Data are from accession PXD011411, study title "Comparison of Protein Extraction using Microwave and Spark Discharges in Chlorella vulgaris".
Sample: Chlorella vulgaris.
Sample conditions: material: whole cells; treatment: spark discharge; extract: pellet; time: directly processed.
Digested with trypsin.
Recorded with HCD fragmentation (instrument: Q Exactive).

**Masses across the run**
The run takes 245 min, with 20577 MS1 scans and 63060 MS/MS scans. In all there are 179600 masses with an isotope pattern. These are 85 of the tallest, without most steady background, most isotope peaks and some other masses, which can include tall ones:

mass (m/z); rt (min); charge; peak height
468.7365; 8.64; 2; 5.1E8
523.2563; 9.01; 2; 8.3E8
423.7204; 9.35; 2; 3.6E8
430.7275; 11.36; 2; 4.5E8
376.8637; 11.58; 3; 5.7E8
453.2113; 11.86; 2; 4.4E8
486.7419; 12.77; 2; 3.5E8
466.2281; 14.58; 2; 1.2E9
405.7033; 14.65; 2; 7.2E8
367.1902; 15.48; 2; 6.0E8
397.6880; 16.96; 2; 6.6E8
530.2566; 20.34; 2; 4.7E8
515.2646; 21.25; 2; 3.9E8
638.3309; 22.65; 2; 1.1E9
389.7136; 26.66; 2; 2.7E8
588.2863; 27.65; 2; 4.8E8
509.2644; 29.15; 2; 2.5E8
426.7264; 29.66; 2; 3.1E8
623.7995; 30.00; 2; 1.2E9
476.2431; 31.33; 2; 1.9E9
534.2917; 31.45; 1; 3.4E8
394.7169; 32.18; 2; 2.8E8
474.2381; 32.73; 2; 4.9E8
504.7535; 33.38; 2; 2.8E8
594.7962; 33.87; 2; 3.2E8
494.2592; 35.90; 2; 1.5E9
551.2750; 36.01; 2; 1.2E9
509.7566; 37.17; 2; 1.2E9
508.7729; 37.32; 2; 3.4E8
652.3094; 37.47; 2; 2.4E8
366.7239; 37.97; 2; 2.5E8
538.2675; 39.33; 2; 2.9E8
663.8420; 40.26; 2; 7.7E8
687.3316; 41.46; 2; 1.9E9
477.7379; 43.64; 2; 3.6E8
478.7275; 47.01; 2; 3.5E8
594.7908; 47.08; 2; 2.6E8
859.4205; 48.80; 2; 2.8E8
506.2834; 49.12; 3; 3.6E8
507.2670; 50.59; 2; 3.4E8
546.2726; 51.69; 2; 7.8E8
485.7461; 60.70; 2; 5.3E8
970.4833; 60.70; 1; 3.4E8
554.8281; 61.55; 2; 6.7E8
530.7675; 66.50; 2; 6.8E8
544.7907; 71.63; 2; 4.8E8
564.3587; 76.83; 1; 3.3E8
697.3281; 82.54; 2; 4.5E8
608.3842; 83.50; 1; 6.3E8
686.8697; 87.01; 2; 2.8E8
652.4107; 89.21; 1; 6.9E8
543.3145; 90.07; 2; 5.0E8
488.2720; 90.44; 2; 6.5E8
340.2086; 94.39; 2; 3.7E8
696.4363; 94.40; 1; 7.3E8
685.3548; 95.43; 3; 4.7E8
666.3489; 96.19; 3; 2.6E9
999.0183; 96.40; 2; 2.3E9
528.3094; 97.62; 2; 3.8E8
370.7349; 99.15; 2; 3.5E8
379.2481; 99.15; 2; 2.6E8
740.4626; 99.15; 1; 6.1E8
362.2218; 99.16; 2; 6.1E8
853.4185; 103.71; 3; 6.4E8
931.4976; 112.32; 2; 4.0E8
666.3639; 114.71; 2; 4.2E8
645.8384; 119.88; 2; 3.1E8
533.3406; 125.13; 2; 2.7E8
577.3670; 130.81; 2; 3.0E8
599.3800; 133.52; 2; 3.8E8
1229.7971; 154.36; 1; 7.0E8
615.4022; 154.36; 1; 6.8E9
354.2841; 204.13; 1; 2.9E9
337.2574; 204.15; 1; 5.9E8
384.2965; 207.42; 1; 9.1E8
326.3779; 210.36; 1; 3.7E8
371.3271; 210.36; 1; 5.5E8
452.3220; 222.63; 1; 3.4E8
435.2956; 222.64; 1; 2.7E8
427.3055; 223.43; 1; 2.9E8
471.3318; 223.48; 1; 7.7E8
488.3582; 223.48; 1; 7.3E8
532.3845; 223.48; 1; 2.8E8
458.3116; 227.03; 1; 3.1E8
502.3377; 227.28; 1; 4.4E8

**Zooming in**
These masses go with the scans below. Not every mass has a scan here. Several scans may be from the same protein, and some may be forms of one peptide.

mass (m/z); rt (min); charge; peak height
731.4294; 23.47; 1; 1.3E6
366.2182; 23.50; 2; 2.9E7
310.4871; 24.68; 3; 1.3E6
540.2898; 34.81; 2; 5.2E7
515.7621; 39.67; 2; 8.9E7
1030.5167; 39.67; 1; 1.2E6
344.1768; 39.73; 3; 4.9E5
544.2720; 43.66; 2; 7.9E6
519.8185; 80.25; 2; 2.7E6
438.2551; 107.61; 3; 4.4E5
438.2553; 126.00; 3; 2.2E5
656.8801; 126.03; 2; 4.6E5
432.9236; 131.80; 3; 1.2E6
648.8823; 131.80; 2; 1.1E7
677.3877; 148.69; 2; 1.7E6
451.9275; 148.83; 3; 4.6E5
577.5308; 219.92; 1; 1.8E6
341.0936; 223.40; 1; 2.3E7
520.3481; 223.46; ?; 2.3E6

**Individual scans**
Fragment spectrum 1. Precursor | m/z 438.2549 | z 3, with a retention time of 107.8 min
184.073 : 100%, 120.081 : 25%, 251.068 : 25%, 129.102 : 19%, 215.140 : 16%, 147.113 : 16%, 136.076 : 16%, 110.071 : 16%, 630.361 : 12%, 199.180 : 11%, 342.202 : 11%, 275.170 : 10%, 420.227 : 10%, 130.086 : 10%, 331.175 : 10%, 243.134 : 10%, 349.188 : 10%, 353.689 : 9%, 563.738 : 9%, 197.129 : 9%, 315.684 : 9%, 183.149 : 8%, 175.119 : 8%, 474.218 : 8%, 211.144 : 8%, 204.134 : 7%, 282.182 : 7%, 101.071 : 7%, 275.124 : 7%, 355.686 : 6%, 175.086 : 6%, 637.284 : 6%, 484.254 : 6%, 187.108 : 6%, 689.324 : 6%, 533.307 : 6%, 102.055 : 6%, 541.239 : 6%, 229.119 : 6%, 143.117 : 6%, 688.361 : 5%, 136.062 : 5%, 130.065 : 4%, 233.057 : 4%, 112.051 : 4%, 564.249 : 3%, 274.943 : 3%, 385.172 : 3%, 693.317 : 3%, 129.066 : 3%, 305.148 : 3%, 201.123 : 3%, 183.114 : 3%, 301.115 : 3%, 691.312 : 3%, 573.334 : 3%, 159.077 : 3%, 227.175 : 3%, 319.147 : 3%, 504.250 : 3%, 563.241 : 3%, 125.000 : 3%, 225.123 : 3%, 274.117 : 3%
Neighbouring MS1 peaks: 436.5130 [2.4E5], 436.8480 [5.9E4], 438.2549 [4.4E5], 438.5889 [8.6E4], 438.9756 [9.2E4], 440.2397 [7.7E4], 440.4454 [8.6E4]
Ion assignments:
147.113	y(1) +K
349.188	y(2) +W(+15.99)
420.227	y(3) +A
533.307	y(4) +L
630.361	y(5) +P
315.684	y(5)++
243.134	b(2) +EI
129.102	y(1)-H2O
130.086	y(1)-NH3
331.175	y(2)-H2O
225.123	b(2)-H2O
102.055	a(1)
215.140	a(2)
Candidates, best first:
1. EIIIDVPLAW(+15.99)K (prob. 0.90)
From: Photosystem I reaction center subunit III (D9Q98_006041, A0A9D4TWZ9)

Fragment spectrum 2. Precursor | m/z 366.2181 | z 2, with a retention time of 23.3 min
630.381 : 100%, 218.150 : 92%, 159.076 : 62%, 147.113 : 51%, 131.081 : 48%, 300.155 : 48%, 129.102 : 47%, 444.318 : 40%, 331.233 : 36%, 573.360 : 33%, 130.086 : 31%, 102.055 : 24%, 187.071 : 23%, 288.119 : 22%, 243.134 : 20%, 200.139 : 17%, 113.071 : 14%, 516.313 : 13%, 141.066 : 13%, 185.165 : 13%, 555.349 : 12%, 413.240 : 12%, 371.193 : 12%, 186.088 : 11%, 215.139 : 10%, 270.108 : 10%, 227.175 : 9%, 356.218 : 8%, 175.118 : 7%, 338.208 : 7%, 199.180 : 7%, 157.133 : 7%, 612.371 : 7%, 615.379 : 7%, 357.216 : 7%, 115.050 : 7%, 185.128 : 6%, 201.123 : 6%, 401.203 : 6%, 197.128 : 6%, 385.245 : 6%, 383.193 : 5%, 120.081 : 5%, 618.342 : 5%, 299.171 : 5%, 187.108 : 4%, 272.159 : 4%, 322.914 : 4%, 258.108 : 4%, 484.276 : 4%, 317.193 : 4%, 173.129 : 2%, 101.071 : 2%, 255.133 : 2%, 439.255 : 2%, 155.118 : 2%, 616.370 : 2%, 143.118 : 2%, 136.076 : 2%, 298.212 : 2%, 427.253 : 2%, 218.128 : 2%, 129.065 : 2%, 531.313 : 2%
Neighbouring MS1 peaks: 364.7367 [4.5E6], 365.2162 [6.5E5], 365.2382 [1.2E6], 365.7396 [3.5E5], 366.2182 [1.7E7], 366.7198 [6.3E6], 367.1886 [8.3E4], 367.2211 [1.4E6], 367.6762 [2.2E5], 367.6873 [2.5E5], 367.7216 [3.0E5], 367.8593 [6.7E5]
Ion assignments:
147.113	y(1) +K
218.150	y(2) +A
331.233	y(3) +L
444.318	y(4) +L
573.360	y(5) +E
630.381	y(6) +G
159.076	b(2) +TG
288.119	b(3) +E
401.203	b(4) +L
129.102	y(1)-H2O
130.086	y(1)-NH3
200.139	y(2)-H2O
201.123	y(2)-NH3
555.349	y(5)-H2O
612.371	y(6)-H2O
141.066	b(2)-H2O
270.108	b(3)-H2O
383.193	b(4)-H2O
131.081	a(2)
357.216	p-H2O++
157.133	internal-LA-CO
185.128	internal-LA
187.071	internal-GE
199.180	internal-LL-CO
215.139	internal-EL-CO
227.175	internal-LL
243.134	internal-EL
298.212	internal-LLA
300.155	internal-GEL
338.208	internal-ELL-H2O
356.218	internal-ELL
413.240	internal-GELL
427.253	internal-ELLA
102.055	imm E
Candidates, best first:
1. TGELLAK (prob. 0.99)
From: Photosystem I reaction center subunit III (D9Q98_006041, A0A9D4TWZ9)

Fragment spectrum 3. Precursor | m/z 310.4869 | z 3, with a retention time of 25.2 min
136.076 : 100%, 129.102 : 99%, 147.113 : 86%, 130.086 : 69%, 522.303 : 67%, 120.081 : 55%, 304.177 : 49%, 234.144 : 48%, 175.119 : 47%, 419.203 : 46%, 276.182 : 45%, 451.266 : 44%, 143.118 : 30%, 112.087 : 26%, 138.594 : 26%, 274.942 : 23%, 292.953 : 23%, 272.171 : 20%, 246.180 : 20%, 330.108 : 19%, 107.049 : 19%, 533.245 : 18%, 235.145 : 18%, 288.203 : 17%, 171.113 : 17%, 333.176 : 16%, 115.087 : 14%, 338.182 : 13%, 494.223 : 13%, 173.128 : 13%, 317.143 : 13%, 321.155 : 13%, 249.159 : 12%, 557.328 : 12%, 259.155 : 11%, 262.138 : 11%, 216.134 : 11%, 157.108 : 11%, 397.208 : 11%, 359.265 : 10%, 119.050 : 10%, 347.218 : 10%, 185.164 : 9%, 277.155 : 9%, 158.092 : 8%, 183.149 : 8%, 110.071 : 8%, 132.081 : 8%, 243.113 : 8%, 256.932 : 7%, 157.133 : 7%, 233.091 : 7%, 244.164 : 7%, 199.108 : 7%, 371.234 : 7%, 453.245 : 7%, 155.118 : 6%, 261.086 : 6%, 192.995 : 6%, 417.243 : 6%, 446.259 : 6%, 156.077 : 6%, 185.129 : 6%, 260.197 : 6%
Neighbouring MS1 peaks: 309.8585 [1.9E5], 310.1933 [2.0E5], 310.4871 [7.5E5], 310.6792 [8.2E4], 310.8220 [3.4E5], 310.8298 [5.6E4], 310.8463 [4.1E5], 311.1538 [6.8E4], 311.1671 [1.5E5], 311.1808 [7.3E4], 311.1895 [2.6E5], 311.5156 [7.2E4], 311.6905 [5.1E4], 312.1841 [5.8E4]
Ion assignments:
147.113	y(1) +K
234.144	y(2) +S
397.208	y(3) +Y
199.108	y(3)++
304.177	b(2) +RF
419.203	b(3) +D
533.245	b(4) +N
129.102	y(1)-H2O
130.086	y(1)-NH3
216.134	y(2)-H2O
494.223	y(4)-NH3
276.182	a(2)
112.087	imm R-NH3
120.081	imm F
136.076	imm Y
Candidates, best first:
1. RFDNYSK (prob. 0.95)
From: Photosystem I reaction center subunit III (D9Q98_006041, A0A9D4TWZ9)

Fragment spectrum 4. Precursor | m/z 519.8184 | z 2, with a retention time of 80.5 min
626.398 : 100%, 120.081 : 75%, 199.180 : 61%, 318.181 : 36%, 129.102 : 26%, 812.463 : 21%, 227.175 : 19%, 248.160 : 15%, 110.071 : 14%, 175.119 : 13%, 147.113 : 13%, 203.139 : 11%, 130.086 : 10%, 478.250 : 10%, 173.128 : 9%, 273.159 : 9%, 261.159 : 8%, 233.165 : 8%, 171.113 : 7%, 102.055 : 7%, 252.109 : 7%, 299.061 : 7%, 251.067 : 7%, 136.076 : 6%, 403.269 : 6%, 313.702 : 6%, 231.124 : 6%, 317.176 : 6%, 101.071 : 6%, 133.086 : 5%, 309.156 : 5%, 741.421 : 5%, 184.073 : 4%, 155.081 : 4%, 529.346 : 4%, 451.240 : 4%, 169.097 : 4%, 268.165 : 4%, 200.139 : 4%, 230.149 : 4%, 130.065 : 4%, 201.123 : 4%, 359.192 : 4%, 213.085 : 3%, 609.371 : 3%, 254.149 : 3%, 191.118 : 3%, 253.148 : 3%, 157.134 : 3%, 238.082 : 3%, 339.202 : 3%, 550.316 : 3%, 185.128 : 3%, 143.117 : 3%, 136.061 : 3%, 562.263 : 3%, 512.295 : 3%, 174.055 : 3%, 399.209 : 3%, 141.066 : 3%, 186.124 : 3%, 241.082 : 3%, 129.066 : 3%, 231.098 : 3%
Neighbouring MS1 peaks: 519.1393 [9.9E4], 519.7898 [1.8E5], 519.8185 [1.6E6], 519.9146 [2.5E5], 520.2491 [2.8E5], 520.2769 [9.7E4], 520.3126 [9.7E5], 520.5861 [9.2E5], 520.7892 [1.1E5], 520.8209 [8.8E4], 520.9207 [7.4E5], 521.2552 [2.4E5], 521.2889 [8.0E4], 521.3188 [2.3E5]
Ion assignments:
175.119	y(1) +R
529.346	y(5)
626.398	y(6) +P
313.702	y(6)++
741.421	y(7) +D
812.463	y(8) +A
227.175	b(2) +LI
609.371	y(6)-NH3
199.180	a(2)
268.165	internal-PGL
339.202	internal-PGLA
Candidates, best first:
1. LIADPGLALR (prob. 0.99)
From: Photosystem I reaction center subunit III (D9Q98_006041, A0A9D4TWZ9)

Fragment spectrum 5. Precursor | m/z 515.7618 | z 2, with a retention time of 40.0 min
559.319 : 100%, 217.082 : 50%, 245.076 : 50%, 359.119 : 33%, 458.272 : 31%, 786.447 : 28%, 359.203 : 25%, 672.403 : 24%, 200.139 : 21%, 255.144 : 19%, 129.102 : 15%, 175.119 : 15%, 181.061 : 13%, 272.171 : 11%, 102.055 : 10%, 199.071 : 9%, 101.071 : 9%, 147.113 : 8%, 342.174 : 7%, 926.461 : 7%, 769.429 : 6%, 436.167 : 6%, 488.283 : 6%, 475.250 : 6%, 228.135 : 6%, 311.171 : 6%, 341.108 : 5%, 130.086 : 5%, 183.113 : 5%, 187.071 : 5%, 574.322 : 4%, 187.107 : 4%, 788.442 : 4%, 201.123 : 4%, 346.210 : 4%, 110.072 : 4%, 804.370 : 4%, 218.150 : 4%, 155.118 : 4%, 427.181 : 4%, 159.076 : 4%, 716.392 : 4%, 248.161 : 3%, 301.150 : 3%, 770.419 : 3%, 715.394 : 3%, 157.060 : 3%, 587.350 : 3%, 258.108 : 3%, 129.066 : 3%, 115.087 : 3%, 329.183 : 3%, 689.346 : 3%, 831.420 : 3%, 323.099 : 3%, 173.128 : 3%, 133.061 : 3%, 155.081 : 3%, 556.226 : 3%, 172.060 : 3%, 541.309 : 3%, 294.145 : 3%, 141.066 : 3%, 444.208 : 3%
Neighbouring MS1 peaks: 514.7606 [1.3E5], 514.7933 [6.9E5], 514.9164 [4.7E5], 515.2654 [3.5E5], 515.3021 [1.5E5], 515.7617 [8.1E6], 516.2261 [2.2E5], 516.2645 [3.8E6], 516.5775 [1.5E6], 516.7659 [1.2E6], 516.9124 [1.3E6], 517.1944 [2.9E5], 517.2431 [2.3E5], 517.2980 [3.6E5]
Ion assignments:
175.119	y(1) +R
272.171	y(2) +P
359.203	y(3) +S
458.272	y(4) +V
559.319	y(5) +T
672.403	y(6) +I
786.447	y(7) +N
245.076	b(2) +DE
359.119	b(3) +N
255.144	y(2)-NH3
342.174	y(3)-NH3
541.309	y(5)-H2O
341.108	b(3)-H2O
556.226	b(5)-NH3
217.082	a(2)
173.128	internal-TV-CO
183.113	internal-TV-H2O
187.107	internal-VS
200.139	internal-NI-CO
201.123	internal-TV
228.135	internal-NI
311.171	internal-NIT-H2O
329.183	internal-NIT
102.055	imm E
Candidates, best first:
1. DENITVSPR (prob. 0.99)
From: Photosystem I reaction center subunit III (D9Q98_006041, A0A9D4TWZ9)

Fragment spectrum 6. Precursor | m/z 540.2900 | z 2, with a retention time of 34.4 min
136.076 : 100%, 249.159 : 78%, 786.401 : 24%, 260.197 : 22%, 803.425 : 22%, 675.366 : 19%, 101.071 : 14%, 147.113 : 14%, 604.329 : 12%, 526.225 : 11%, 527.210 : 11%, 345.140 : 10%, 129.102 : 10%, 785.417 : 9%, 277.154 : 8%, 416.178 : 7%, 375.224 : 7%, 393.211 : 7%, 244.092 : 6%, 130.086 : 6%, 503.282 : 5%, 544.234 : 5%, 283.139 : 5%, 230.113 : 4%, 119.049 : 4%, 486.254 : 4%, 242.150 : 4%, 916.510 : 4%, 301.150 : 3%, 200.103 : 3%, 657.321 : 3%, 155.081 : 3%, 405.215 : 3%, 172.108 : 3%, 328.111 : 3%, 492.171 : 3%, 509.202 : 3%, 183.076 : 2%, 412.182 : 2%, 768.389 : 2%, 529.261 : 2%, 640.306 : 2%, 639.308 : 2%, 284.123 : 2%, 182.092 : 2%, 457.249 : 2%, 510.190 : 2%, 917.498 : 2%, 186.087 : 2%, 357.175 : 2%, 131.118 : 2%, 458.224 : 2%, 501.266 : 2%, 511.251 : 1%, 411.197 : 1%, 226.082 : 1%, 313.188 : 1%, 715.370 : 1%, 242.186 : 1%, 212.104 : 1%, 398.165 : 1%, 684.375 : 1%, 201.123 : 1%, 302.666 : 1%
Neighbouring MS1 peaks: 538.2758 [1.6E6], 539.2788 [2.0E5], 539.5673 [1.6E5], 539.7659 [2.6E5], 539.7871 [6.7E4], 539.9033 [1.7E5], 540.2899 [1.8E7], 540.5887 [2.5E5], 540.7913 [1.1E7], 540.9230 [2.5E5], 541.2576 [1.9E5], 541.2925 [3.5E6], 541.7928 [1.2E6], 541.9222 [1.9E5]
Ion assignments:
147.113	y(1) +K
260.197	y(2) +I
375.224	y(3) +D
503.282	y(4) +Q
604.329	y(5) +T
302.666	y(5)++
675.366	y(6) +A
803.425	y(7) +Q
916.510	y(8) +I
277.154	b(2) +YI
405.215	b(3) +Q
129.102	y(1)-H2O
130.086	y(1)-NH3
242.186	y(2)-H2O
486.254	y(4)-NH3
785.417	y(7)-H2O
786.401	y(7)-NH3
393.211	y(7)-H2O++
249.159	a(2)
172.108	internal-QA-CO
200.103	internal-QA
212.104	internal-TQ-H2O
230.113	internal-TQ
242.150	internal-IQ
244.092	internal-QD
283.139	internal-QAT-H2O
301.150	internal-QAT
313.188	internal-IQA
345.140	internal-TQD
357.175	internal-QDI
416.178	internal-ATQD
458.224	internal-TQDI
101.071	imm Q
136.076	imm Y
Candidates, best first:
1. YIQATQDIK (prob. 0.99)
From: Photosystem I reaction center subunit III (D9Q98_006041, A0A9D4TWZ9)

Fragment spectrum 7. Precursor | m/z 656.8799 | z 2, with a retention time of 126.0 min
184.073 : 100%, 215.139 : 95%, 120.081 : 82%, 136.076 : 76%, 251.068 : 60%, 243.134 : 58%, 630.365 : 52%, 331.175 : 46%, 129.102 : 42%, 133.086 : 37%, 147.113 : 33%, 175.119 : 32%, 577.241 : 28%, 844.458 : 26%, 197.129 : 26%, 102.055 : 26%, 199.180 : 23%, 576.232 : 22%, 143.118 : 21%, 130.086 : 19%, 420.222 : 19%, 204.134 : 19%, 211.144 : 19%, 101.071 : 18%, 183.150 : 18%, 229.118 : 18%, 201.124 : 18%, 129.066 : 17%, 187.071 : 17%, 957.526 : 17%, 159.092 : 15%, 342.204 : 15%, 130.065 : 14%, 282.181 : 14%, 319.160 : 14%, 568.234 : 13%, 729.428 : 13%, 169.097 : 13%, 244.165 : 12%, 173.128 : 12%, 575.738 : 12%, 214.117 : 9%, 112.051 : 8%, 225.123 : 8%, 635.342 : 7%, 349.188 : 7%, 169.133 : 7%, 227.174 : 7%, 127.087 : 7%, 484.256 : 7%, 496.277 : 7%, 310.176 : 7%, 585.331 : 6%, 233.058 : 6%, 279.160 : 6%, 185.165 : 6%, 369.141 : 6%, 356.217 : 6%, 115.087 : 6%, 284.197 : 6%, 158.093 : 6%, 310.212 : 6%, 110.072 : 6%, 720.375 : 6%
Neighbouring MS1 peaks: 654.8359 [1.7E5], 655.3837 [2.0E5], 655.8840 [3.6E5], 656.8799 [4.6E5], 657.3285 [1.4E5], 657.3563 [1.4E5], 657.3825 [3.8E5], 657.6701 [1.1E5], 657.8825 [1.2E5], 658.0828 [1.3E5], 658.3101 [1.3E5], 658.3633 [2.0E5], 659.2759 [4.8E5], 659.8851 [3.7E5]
The same neutral mass as scan 1, in a different charge state, but 18 min later. Shared peaks include that scan's b(2), y(1), y(2), y(3) and y(5).
Ion assignments:
147.113	y(1) +K
349.188	y(2) +W(+15.99)
420.222	y(3) +A
630.365	y(5) +PL
729.428	y(6) +V
844.458	y(7) +D
243.134	b(2) +EI
356.217	b(3) +I
129.102	y(1)-H2O
130.086	y(1)-NH3
331.175	y(2)-H2O
225.123	b(2)-H2O
102.055	a(1)
215.139	a(2)
282.181	internal-PLA
310.212	internal-VPL
342.204	internal-IID
484.256	internal-PLAW(+15.99)
159.092	imm W
Candidates, best first:
1. EIIIDVPLAW(+15.99)K (prob. 0.90)
From: Photosystem I reaction center subunit III (D9Q98_006041, A0A9D4TWZ9)

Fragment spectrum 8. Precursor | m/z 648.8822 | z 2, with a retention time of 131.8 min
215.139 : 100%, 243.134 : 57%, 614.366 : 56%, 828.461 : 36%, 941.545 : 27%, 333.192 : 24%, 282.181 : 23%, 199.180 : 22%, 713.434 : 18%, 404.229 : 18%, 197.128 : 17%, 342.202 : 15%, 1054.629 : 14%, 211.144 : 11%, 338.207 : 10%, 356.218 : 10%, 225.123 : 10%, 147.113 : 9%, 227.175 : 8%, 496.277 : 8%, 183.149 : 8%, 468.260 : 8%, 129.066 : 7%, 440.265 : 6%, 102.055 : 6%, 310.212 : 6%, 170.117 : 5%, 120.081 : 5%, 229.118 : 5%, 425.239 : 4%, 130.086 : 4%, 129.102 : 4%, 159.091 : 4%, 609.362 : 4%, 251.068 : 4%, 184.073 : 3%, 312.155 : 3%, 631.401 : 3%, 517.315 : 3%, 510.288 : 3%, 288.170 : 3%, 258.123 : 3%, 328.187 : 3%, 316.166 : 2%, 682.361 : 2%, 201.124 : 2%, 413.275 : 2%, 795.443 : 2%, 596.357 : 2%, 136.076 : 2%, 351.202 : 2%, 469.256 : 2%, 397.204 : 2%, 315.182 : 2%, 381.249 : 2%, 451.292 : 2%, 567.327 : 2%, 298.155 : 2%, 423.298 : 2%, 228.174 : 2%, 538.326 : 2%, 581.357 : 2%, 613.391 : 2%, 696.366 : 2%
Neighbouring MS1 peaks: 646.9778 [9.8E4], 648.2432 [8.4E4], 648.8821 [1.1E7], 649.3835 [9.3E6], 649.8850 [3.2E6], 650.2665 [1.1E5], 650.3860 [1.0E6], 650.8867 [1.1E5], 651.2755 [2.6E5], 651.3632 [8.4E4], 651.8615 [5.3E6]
Relative to scan 1, the neutral mass is about 15.99 Da lighter. Recurring here: scan 1's b(2) and y(1). Moved by the same mass: scan 1's y(2) to 333.192, y(3) to 404.229, y(4) to 517.315, y(5) to 614.366.
Ion assignments:
147.113	y(1) +K
333.192	y(2) +W
404.229	y(3) +A
517.315	y(4) +L
614.366	y(5) +P
713.434	y(6) +V
828.461	y(7) +D
941.545	y(8) +I
1054.629	y(9) +I
243.134	b(2) +EI
356.218	b(3) +I
129.102	y(1)-H2O
130.086	y(1)-NH3
315.182	y(2)-H2O
316.166	y(2)-NH3
225.123	b(2)-H2O
338.207	b(3)-H2O
451.292	b(4)-H2O
102.055	a(1)
215.139	a(2)
183.149	internal-PL-CO
197.128	internal-VP
199.180	internal-II-CO
201.124	internal-ID-CO
211.144	internal-PL
227.175	internal-II
229.118	internal-ID
258.123	internal-AW
282.181	internal-PLA
310.212	internal-VPL
312.155	internal-DVP
328.187	internal-IDV
342.202	internal-IID
381.249	internal-VPLA
425.239	internal-IDVP
468.260	internal-PLAW
159.091	imm W
Candidates, best first:
1. EIIIDVPLAWK (prob. 0.99)
From: Photosystem I reaction center subunit III (D9Q98_006041, A0A9D4TWZ9)

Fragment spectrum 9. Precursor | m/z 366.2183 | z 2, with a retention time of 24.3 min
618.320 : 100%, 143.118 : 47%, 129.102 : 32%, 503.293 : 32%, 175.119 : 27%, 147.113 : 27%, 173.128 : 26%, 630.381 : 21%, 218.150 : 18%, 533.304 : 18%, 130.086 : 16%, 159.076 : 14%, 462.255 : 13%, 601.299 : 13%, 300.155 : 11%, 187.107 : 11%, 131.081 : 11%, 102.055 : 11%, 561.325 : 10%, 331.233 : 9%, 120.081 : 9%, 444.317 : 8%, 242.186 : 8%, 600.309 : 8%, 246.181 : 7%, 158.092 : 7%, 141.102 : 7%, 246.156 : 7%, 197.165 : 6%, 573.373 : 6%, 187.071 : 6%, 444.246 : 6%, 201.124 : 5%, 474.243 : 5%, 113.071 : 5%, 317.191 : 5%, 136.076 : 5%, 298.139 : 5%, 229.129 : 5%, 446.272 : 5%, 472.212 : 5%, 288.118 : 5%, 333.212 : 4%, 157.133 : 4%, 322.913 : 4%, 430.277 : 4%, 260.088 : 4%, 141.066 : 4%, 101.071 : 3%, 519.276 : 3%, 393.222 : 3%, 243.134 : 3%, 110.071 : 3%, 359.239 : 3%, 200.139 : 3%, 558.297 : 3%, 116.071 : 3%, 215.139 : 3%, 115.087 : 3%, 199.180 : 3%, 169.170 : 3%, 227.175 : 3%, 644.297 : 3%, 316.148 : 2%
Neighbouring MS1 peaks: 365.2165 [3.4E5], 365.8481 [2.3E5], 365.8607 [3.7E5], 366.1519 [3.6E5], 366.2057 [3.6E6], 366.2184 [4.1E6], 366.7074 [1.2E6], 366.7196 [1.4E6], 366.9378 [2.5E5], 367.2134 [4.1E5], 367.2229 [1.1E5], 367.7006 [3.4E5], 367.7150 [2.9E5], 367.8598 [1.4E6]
The same precursor as scan 2. Recurring here: that scan's b(2), b(3), y(1), y(2), y(3), y(4) and y(6).
Ion assignments:
147.113	y(1) +K
218.150	y(2) +A
331.233	y(3) +L
444.317	y(4) +L
630.381	y(6) +GE
159.076	b(2) +TG
288.118	b(3) +E
129.102	y(1)-H2O
130.086	y(1)-NH3
200.139	y(2)-H2O
201.124	y(2)-NH3
141.066	b(2)-H2O
131.081	a(2)
300.155	internal-GEL
102.055	imm E
Candidates, best first:
1. TGELLAK (prob. 0.99)
From: Photosystem I reaction center subunit III (D9Q98_006041, A0A9D4TWZ9)

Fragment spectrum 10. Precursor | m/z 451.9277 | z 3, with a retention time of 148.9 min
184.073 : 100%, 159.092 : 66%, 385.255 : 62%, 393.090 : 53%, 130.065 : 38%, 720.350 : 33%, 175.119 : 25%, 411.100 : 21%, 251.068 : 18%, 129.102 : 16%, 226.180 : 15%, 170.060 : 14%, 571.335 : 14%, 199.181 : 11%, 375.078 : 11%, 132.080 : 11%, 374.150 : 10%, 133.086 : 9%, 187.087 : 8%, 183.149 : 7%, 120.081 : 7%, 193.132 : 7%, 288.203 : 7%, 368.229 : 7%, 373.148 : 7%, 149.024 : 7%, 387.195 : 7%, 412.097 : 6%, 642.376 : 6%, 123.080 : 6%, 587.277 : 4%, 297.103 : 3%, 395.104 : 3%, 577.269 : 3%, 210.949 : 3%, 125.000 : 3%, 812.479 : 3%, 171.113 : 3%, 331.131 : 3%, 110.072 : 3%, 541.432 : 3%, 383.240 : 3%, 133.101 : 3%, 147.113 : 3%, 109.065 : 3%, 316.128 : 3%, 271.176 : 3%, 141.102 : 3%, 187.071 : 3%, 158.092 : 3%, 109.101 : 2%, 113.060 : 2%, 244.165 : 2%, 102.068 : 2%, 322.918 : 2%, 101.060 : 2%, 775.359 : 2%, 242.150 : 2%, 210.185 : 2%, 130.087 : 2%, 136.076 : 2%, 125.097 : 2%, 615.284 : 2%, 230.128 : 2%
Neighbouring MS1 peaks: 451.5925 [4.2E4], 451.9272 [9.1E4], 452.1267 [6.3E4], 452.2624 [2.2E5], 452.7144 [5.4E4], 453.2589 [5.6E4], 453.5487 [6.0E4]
Ion assignments:
175.119	y(1) +R
288.203	y(2) +L
385.255	y(3) +P
193.132	y(3)++
571.335	y(4) +W
642.376	y(5) +A
812.479	y(7) +GL
158.092	y(1)-NH3
271.176	y(2)-NH3
368.229	y(3)-NH3
199.181	a(2)
242.150	internal-GLA
373.148	internal-WEG
159.092	imm W
Candidates, best first:
1. LLWEGLAWPLR (prob. 0.99)
From: Photosystem I reaction center subunit III (D9Q98_006041, A0A9D4TWZ9)

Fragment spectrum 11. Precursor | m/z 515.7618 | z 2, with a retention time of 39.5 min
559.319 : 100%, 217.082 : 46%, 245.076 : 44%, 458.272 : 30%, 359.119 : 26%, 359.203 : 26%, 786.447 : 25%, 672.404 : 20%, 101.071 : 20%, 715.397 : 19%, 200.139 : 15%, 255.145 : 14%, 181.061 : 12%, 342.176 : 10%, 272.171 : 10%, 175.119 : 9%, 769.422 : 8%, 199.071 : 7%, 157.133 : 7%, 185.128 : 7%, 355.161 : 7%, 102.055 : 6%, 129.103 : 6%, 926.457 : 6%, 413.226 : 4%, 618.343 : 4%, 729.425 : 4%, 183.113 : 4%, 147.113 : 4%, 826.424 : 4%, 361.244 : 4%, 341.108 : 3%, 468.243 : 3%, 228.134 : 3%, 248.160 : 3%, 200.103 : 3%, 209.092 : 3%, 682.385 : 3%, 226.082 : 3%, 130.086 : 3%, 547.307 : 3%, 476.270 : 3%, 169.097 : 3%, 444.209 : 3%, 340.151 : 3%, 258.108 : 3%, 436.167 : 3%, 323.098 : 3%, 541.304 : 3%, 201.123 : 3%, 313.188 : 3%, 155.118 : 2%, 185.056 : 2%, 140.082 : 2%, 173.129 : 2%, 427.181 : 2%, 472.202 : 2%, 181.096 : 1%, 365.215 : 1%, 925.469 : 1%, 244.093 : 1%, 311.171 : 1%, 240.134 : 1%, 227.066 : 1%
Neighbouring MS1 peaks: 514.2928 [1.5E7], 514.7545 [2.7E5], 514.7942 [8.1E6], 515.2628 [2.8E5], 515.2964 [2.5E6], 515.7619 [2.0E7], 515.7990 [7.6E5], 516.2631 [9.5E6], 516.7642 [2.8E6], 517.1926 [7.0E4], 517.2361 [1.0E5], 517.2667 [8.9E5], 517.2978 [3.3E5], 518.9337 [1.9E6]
Same precursor as scan 5. Recurring here: that scan's b(3), y(1), y(2), y(3), y(4), y(5), y(6) and y(7).
Ion assignments:
175.119	y(1) +R
272.171	y(2) +P
359.203	y(3) +S
458.272	y(4) +V
559.319	y(5) +T
672.404	y(6) +I
786.447	y(7) +N
245.076	b(2) +DE
359.119	b(3) +N
472.202	b(4) +I
255.145	y(2)-NH3
342.176	y(3)-NH3
541.304	y(5)-H2O
769.422	y(7)-NH3
227.066	b(2)-H2O
341.108	b(3)-H2O
217.082	a(2)
444.209	a(4)
173.129	internal-TV-CO
183.113	internal-TV-H2O
200.139	internal-NI-CO
201.123	internal-TV
226.082	internal-EN-H2O
228.134	internal-NI
244.093	internal-EN
102.055	imm E
Candidates, best first:
1. DENITVSPR (prob. 0.99)
From: Photosystem I reaction center subunit III (D9Q98_006041, A0A9D4TWZ9)
Probably co-isolated: IAQPAADLTK [z=2] - y(1) 147.113, b(2) 185.128, y(2) 248.160, b(3) 313.188, y(3) 361.244, y(4) 476.270, y(5) 547.307, y(6) 618.343, y(7) 715.397

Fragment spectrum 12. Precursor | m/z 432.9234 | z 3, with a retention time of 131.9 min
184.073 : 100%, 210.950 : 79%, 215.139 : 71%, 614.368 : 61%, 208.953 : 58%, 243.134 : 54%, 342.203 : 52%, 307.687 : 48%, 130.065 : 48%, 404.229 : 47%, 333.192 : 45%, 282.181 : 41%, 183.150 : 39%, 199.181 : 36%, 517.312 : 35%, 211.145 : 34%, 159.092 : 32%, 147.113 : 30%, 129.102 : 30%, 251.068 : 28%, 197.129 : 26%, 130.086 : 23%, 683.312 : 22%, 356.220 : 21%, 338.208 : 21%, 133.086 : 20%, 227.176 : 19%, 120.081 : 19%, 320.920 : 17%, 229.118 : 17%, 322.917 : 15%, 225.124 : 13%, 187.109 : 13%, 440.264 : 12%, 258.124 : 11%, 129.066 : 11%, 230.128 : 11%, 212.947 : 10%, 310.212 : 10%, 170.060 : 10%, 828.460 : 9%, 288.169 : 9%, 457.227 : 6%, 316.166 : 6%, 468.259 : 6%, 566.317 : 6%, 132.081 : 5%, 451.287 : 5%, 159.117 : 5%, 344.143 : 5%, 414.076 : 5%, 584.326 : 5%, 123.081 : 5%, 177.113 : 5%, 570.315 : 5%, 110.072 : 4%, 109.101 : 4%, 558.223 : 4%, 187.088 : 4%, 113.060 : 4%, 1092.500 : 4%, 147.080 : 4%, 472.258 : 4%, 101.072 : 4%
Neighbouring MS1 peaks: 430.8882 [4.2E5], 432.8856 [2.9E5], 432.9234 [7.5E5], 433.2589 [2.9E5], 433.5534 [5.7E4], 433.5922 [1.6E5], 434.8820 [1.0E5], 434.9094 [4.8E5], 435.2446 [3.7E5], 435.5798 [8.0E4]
The same neutral mass as scan 8, in a different charge state and at about the same time. The peaks in common include scan 8's b(2), b(3), y(1), y(2), y(3), y(4), y(5) and y(7).
Ion assignments:
147.113	y(1) +K
333.192	y(2) +W
404.229	y(3) +A
517.312	y(4) +L
614.368	y(5) +P
307.687	y(5)++
828.460	y(7) +DV
243.134	b(2) +EI
356.220	b(3) +I
584.326	b(5) +ID
129.102	y(1)-H2O
130.086	y(1)-NH3
316.166	y(2)-NH3
225.124	b(2)-H2O
338.208	b(3)-H2O
451.287	b(4)-H2O
566.317	b(5)-H2O
215.139	a(2)
282.181	internal-PLA
310.212	internal-VPL
342.203	internal-IID
468.259	internal-PLAW
159.092	imm W
Candidates, best first:
1. EIIIDVPLAWK (prob. 0.99)
From: Photosystem I reaction center subunit III (D9Q98_006041, A0A9D4TWZ9)

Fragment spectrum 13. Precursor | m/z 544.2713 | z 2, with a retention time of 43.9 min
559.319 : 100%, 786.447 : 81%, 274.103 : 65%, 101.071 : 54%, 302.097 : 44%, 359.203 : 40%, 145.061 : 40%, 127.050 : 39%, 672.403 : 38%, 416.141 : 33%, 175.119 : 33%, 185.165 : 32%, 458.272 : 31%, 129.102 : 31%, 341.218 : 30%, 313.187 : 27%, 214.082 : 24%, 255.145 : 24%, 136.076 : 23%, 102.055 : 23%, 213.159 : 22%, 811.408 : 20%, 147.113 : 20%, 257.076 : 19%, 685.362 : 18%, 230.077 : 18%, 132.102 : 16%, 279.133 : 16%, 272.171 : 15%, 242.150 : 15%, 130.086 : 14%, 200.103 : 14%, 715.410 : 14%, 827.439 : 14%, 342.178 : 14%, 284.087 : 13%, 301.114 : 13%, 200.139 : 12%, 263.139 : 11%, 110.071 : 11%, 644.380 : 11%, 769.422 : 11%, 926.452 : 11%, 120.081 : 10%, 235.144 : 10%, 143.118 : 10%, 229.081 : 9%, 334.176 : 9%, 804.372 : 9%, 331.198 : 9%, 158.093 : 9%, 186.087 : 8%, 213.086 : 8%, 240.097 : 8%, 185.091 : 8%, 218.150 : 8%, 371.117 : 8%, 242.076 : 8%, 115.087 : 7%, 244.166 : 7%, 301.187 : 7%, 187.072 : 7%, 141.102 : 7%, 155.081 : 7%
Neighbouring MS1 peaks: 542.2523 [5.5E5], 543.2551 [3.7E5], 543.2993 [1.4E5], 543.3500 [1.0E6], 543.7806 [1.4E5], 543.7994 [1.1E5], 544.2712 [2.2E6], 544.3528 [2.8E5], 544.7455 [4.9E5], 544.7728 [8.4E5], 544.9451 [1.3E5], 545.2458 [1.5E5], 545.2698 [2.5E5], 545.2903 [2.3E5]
Relative to scan 5, this peptide measures about 57.02 Da heavier. Recurring here: that scan's y(1), y(2), y(3), y(4), y(5), y(6) and y(7). Shifted by that mass: that scan's b(2) to 302.097, b(3) to 416.141.
Ion assignments:
175.119	y(1) +R
272.171	y(2) +P
359.203	y(3) +S
458.272	y(4) +V
559.319	y(5) +T
672.403	y(6) +I
786.447	y(7) +N
302.097	b(2) +(+57.02)-DE
416.141	b(3) +N
158.093	y(1)-NH3
255.145	y(2)-NH3
342.178	y(3)-NH3
769.422	y(7)-NH3
284.087	b(2)-H2O
145.061	a(1)
274.103	a(2)
185.091	internal-SP
102.055	imm E
Candidates, best first:
1. (+57.02)-DENITVSPR (prob. 0.60)
2. DE(+57.02)NITVSPR (prob. 0.10)
3. D(+57.02)ENITVSPR (prob. 0.05)
4. anything else (prob. 0.25)
Positional isomers that this scan does not fully resolve.
From: Photosystem I reaction center subunit III (D9Q98_006041, A0A9D4TWZ9), if the peptide is right

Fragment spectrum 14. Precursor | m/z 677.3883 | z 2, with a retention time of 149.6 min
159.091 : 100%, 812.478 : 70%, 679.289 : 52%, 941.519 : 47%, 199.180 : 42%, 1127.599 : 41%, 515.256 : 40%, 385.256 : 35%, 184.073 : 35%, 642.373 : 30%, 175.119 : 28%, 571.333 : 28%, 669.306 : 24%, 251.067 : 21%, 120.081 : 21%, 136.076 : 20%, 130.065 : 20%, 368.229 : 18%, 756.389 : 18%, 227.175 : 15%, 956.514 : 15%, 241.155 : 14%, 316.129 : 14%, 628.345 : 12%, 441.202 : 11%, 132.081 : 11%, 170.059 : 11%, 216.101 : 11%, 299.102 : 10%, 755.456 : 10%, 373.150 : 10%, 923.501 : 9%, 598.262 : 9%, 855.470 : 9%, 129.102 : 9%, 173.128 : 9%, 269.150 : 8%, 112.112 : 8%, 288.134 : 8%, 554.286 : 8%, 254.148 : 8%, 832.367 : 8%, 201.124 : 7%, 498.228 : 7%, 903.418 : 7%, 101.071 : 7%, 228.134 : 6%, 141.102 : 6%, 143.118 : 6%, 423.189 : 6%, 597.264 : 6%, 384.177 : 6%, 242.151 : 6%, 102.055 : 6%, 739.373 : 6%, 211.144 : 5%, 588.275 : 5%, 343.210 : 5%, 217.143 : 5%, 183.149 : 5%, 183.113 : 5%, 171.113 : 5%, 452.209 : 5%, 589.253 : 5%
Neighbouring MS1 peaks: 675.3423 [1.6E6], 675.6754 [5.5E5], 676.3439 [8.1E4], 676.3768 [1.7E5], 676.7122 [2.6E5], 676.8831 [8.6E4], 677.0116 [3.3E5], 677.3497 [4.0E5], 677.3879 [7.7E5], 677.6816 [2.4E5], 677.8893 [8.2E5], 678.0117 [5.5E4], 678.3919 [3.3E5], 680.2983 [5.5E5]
Same neutral mass as scan 10, in a different charge state. The peaks in common include scan 10's y(1), y(3), y(4), y(5) and y(7).
Ion assignments:
175.119	y(1) +R
385.256	y(3) +PL
571.333	y(4) +W
642.373	y(5) +A
755.456	y(6) +L
812.478	y(7) +G
941.519	y(8) +E
1127.599	y(9) +W
227.175	b(2) +LL
368.229	y(3)-NH3
923.501	y(8)-H2O
199.180	a(2)
143.118	internal-GL-CO
171.113	internal-GL
183.149	internal-PL-CO
211.144	internal-PL
242.151	internal-GLA
288.134	internal-WE-CO
316.129	internal-WE
373.150	internal-WEG
102.055	imm E
159.091	imm W
Candidates, best first:
1. LLWEGLAWPLR (prob. 0.99)
From: Photosystem I reaction center subunit III (D9Q98_006041, A0A9D4TWZ9)

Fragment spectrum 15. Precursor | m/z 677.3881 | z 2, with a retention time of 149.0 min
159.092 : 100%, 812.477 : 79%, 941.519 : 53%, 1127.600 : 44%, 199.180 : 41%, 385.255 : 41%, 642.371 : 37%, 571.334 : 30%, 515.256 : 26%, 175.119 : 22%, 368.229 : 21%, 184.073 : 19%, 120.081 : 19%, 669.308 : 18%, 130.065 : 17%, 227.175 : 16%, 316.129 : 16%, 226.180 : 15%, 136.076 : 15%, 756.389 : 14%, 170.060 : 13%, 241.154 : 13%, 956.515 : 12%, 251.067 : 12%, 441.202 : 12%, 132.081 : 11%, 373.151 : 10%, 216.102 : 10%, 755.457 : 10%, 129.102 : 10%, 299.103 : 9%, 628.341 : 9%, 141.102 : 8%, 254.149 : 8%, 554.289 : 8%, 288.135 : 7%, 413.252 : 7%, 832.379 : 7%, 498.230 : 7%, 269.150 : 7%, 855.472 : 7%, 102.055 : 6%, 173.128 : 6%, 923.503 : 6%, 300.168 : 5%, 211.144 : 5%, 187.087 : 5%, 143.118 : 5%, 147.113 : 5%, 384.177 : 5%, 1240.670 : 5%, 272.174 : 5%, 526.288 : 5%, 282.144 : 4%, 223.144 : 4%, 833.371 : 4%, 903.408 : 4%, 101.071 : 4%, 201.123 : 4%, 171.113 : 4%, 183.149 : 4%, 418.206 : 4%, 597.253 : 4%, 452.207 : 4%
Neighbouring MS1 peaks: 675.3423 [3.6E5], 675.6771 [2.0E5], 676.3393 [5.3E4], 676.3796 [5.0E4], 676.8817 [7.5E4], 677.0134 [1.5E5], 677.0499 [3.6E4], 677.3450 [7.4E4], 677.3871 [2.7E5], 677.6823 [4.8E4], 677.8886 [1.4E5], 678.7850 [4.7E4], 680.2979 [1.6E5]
The same neutral mass as scan 10, in a different charge state and at about the same time. The peaks in common include scan 10's y(1), y(3), y(4), y(5) and y(7).
Ion assignments:
175.119	y(1) +R
385.255	y(3) +PL
571.334	y(4) +W
642.371	y(5) +A
755.457	y(6) +L
812.477	y(7) +G
941.519	y(8) +E
1127.600	y(9) +W
227.175	b(2) +LL
413.252	b(3) +W
368.229	y(3)-NH3
923.503	y(8)-H2O
199.180	a(2)
143.118	internal-GL-CO
171.113	internal-GL
183.149	internal-PL-CO
211.144	internal-PL
272.174	internal-LW-CO
288.135	internal-WE-CO
300.168	internal-LW
316.129	internal-WE
373.151	internal-WEG
102.055	imm E
159.092	imm W
Candidates, best first:
1. LLWEGLAWPLR (prob. 0.99)
From: Photosystem I reaction center subunit III (D9Q98_006041, A0A9D4TWZ9)

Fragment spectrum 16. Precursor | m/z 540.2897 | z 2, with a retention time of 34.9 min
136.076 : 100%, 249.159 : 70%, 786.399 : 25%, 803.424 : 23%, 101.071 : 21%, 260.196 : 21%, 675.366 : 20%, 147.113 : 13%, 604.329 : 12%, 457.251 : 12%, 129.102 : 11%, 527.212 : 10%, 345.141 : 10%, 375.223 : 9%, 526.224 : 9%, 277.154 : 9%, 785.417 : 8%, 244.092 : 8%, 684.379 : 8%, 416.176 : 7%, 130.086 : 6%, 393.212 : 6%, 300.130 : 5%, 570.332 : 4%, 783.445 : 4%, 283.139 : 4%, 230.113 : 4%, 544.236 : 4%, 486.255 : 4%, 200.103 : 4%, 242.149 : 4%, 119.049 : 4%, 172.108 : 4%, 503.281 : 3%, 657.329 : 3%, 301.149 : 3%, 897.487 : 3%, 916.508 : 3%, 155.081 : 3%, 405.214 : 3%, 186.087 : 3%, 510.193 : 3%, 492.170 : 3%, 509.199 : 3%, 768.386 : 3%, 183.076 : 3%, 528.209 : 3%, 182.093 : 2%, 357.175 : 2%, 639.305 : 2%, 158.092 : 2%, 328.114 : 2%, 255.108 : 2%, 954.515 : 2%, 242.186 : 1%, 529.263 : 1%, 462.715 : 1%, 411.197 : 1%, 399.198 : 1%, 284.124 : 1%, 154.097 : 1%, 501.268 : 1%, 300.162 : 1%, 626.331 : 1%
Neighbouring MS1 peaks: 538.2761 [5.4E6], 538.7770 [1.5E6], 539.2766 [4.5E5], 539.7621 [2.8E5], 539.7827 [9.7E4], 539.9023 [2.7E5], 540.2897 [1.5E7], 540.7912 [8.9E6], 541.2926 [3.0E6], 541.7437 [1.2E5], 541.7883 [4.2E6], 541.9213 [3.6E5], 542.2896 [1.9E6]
The same precursor as scan 6. The peaks in common include scan 6's y(1), y(2), y(3), y(4), y(5), y(6), y(7) and y(8).
Ion assignments:
147.113	y(1) +K
260.196	y(2) +I
375.223	y(3) +D
503.281	y(4) +Q
604.329	y(5) +T
675.366	y(6) +A
803.424	y(7) +Q
916.508	y(8) +I
277.154	b(2) +YI
405.214	b(3) +Q
129.102	y(1)-H2O
130.086	y(1)-NH3
242.186	y(2)-H2O
486.255	y(4)-NH3
785.417	y(7)-H2O
786.399	y(7)-NH3
393.212	y(7)-H2O++
249.159	a(2)
172.108	internal-QA-CO
200.103	internal-QA
230.113	internal-TQ
242.149	internal-IQ
244.092	internal-QD
283.139	internal-QAT-H2O
301.149	internal-QAT
345.141	internal-TQD
357.175	internal-QDI
416.176	internal-ATQD
101.071	imm Q
136.076	imm Y
Candidates, best first:
1. YIQATQDIK (prob. 0.99)
From: Photosystem I reaction center subunit III (D9Q98_006041, A0A9D4TWZ9)

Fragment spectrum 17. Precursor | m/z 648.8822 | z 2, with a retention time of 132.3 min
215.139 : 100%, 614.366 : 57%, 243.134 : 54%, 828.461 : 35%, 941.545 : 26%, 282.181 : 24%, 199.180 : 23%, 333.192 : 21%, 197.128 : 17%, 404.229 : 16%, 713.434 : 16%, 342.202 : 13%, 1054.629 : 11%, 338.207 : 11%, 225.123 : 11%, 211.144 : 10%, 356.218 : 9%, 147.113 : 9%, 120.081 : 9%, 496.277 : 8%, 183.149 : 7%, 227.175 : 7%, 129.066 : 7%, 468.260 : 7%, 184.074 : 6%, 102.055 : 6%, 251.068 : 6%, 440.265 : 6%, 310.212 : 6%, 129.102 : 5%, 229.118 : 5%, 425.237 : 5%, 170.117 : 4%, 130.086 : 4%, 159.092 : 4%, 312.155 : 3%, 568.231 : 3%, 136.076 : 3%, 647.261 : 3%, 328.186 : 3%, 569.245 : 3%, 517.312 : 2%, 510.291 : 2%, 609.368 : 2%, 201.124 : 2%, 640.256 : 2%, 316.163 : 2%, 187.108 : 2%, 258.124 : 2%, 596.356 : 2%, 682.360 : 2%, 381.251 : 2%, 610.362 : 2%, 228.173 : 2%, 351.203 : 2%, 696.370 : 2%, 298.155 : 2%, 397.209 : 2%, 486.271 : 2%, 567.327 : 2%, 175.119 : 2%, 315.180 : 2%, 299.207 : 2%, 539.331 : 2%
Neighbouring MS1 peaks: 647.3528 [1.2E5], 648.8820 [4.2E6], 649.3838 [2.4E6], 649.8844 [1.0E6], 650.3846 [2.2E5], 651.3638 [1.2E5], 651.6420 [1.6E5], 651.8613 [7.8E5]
Same precursor as scan 8. Shared peaks include that scan's y(2), y(3), y(4), y(5), y(6), y(7), y(8) and y(9).
Ion assignments:
147.113	y(1) +K
333.192	y(2) +W
404.229	y(3) +A
517.312	y(4) +L
614.366	y(5) +P
713.434	y(6) +V
828.461	y(7) +D
941.545	y(8) +I
1054.629	y(9) +I
243.134	b(2) +EI
356.218	b(3) +I
129.102	y(1)-H2O
130.086	y(1)-NH3
315.180	y(2)-H2O
316.163	y(2)-NH3
225.123	b(2)-H2O
338.207	b(3)-H2O
102.055	a(1)
215.139	a(2)
183.149	internal-PL-CO
197.128	internal-VP
199.180	internal-II-CO
201.124	internal-ID-CO
211.144	internal-PL
227.175	internal-II
229.118	internal-ID
258.124	internal-AW
282.181	internal-PLA
310.212	internal-VPL
312.155	internal-DVP
328.186	internal-IDV
342.202	internal-IID
381.251	internal-VPLA
425.237	internal-IDVP
468.260	internal-PLAW
159.092	imm W
Candidates, best first:
1. EIIIDVPLAWK (prob. 0.99)
From: Photosystem I reaction center subunit III (D9Q98_006041, A0A9D4TWZ9)

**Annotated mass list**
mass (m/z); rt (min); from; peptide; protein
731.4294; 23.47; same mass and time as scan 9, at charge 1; TGELLAK; Photosystem I reaction center subunit III (A0A9D4TWZ9)
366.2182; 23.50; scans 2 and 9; TGELLAK; Photosystem I reaction center subunit III (A0A9D4TWZ9)
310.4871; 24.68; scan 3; RFDNYSK; Photosystem I reaction center subunit III (A0A9D4TWZ9)
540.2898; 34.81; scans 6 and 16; YIQATQDIK; Photosystem I reaction center subunit III (A0A9D4TWZ9)
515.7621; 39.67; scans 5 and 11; DENITVSPR; Photosystem I reaction center subunit III (A0A9D4TWZ9)
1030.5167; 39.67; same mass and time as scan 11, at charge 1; DENITVSPR; Photosystem I reaction center subunit III (A0A9D4TWZ9)
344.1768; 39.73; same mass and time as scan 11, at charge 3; DENITVSPR; Photosystem I reaction center subunit III (A0A9D4TWZ9)
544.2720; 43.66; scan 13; (+57.02)-DENITVSPR (uncertain); Photosystem I reaction center subunit III (A0A9D4TWZ9), if the peptide is right
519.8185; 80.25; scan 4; LIADPGLALR; Photosystem I reaction center subunit III (A0A9D4TWZ9)
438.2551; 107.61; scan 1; EIIIDVPLAW(+15.99)K; Photosystem I reaction center subunit III (A0A9D4TWZ9)
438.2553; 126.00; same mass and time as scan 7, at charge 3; EIIIDVPLAW(+15.99)K; Photosystem I reaction center subunit III (A0A9D4TWZ9)
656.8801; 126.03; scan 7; EIIIDVPLAW(+15.99)K; Photosystem I reaction center subunit III (A0A9D4TWZ9)
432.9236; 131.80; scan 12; EIIIDVPLAWK; Photosystem I reaction center subunit III (A0A9D4TWZ9)
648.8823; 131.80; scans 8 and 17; EIIIDVPLAWK; Photosystem I reaction center subunit III (A0A9D4TWZ9)
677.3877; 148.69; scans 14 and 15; LLWEGLAWPLR; Photosystem I reaction center subunit III (A0A9D4TWZ9)
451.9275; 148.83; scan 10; LLWEGLAWPLR; Photosystem I reaction center subunit III (A0A9D4TWZ9)
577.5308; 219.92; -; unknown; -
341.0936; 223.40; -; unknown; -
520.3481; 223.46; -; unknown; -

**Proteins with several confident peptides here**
- Scans 1, 2, 3, 4, 5, 6, 7, 8, 9, 10, 11, 12, 14, 15, 16 and 17: 7 peptides of Photosystem I reaction center subunit III (D9Q98_006041, A0A9D4TWZ9). These scans cover residues 125-131, 144-153, 181-189, 191-212 and 219-234 of its 234 residues. Scan 13 may belong here too.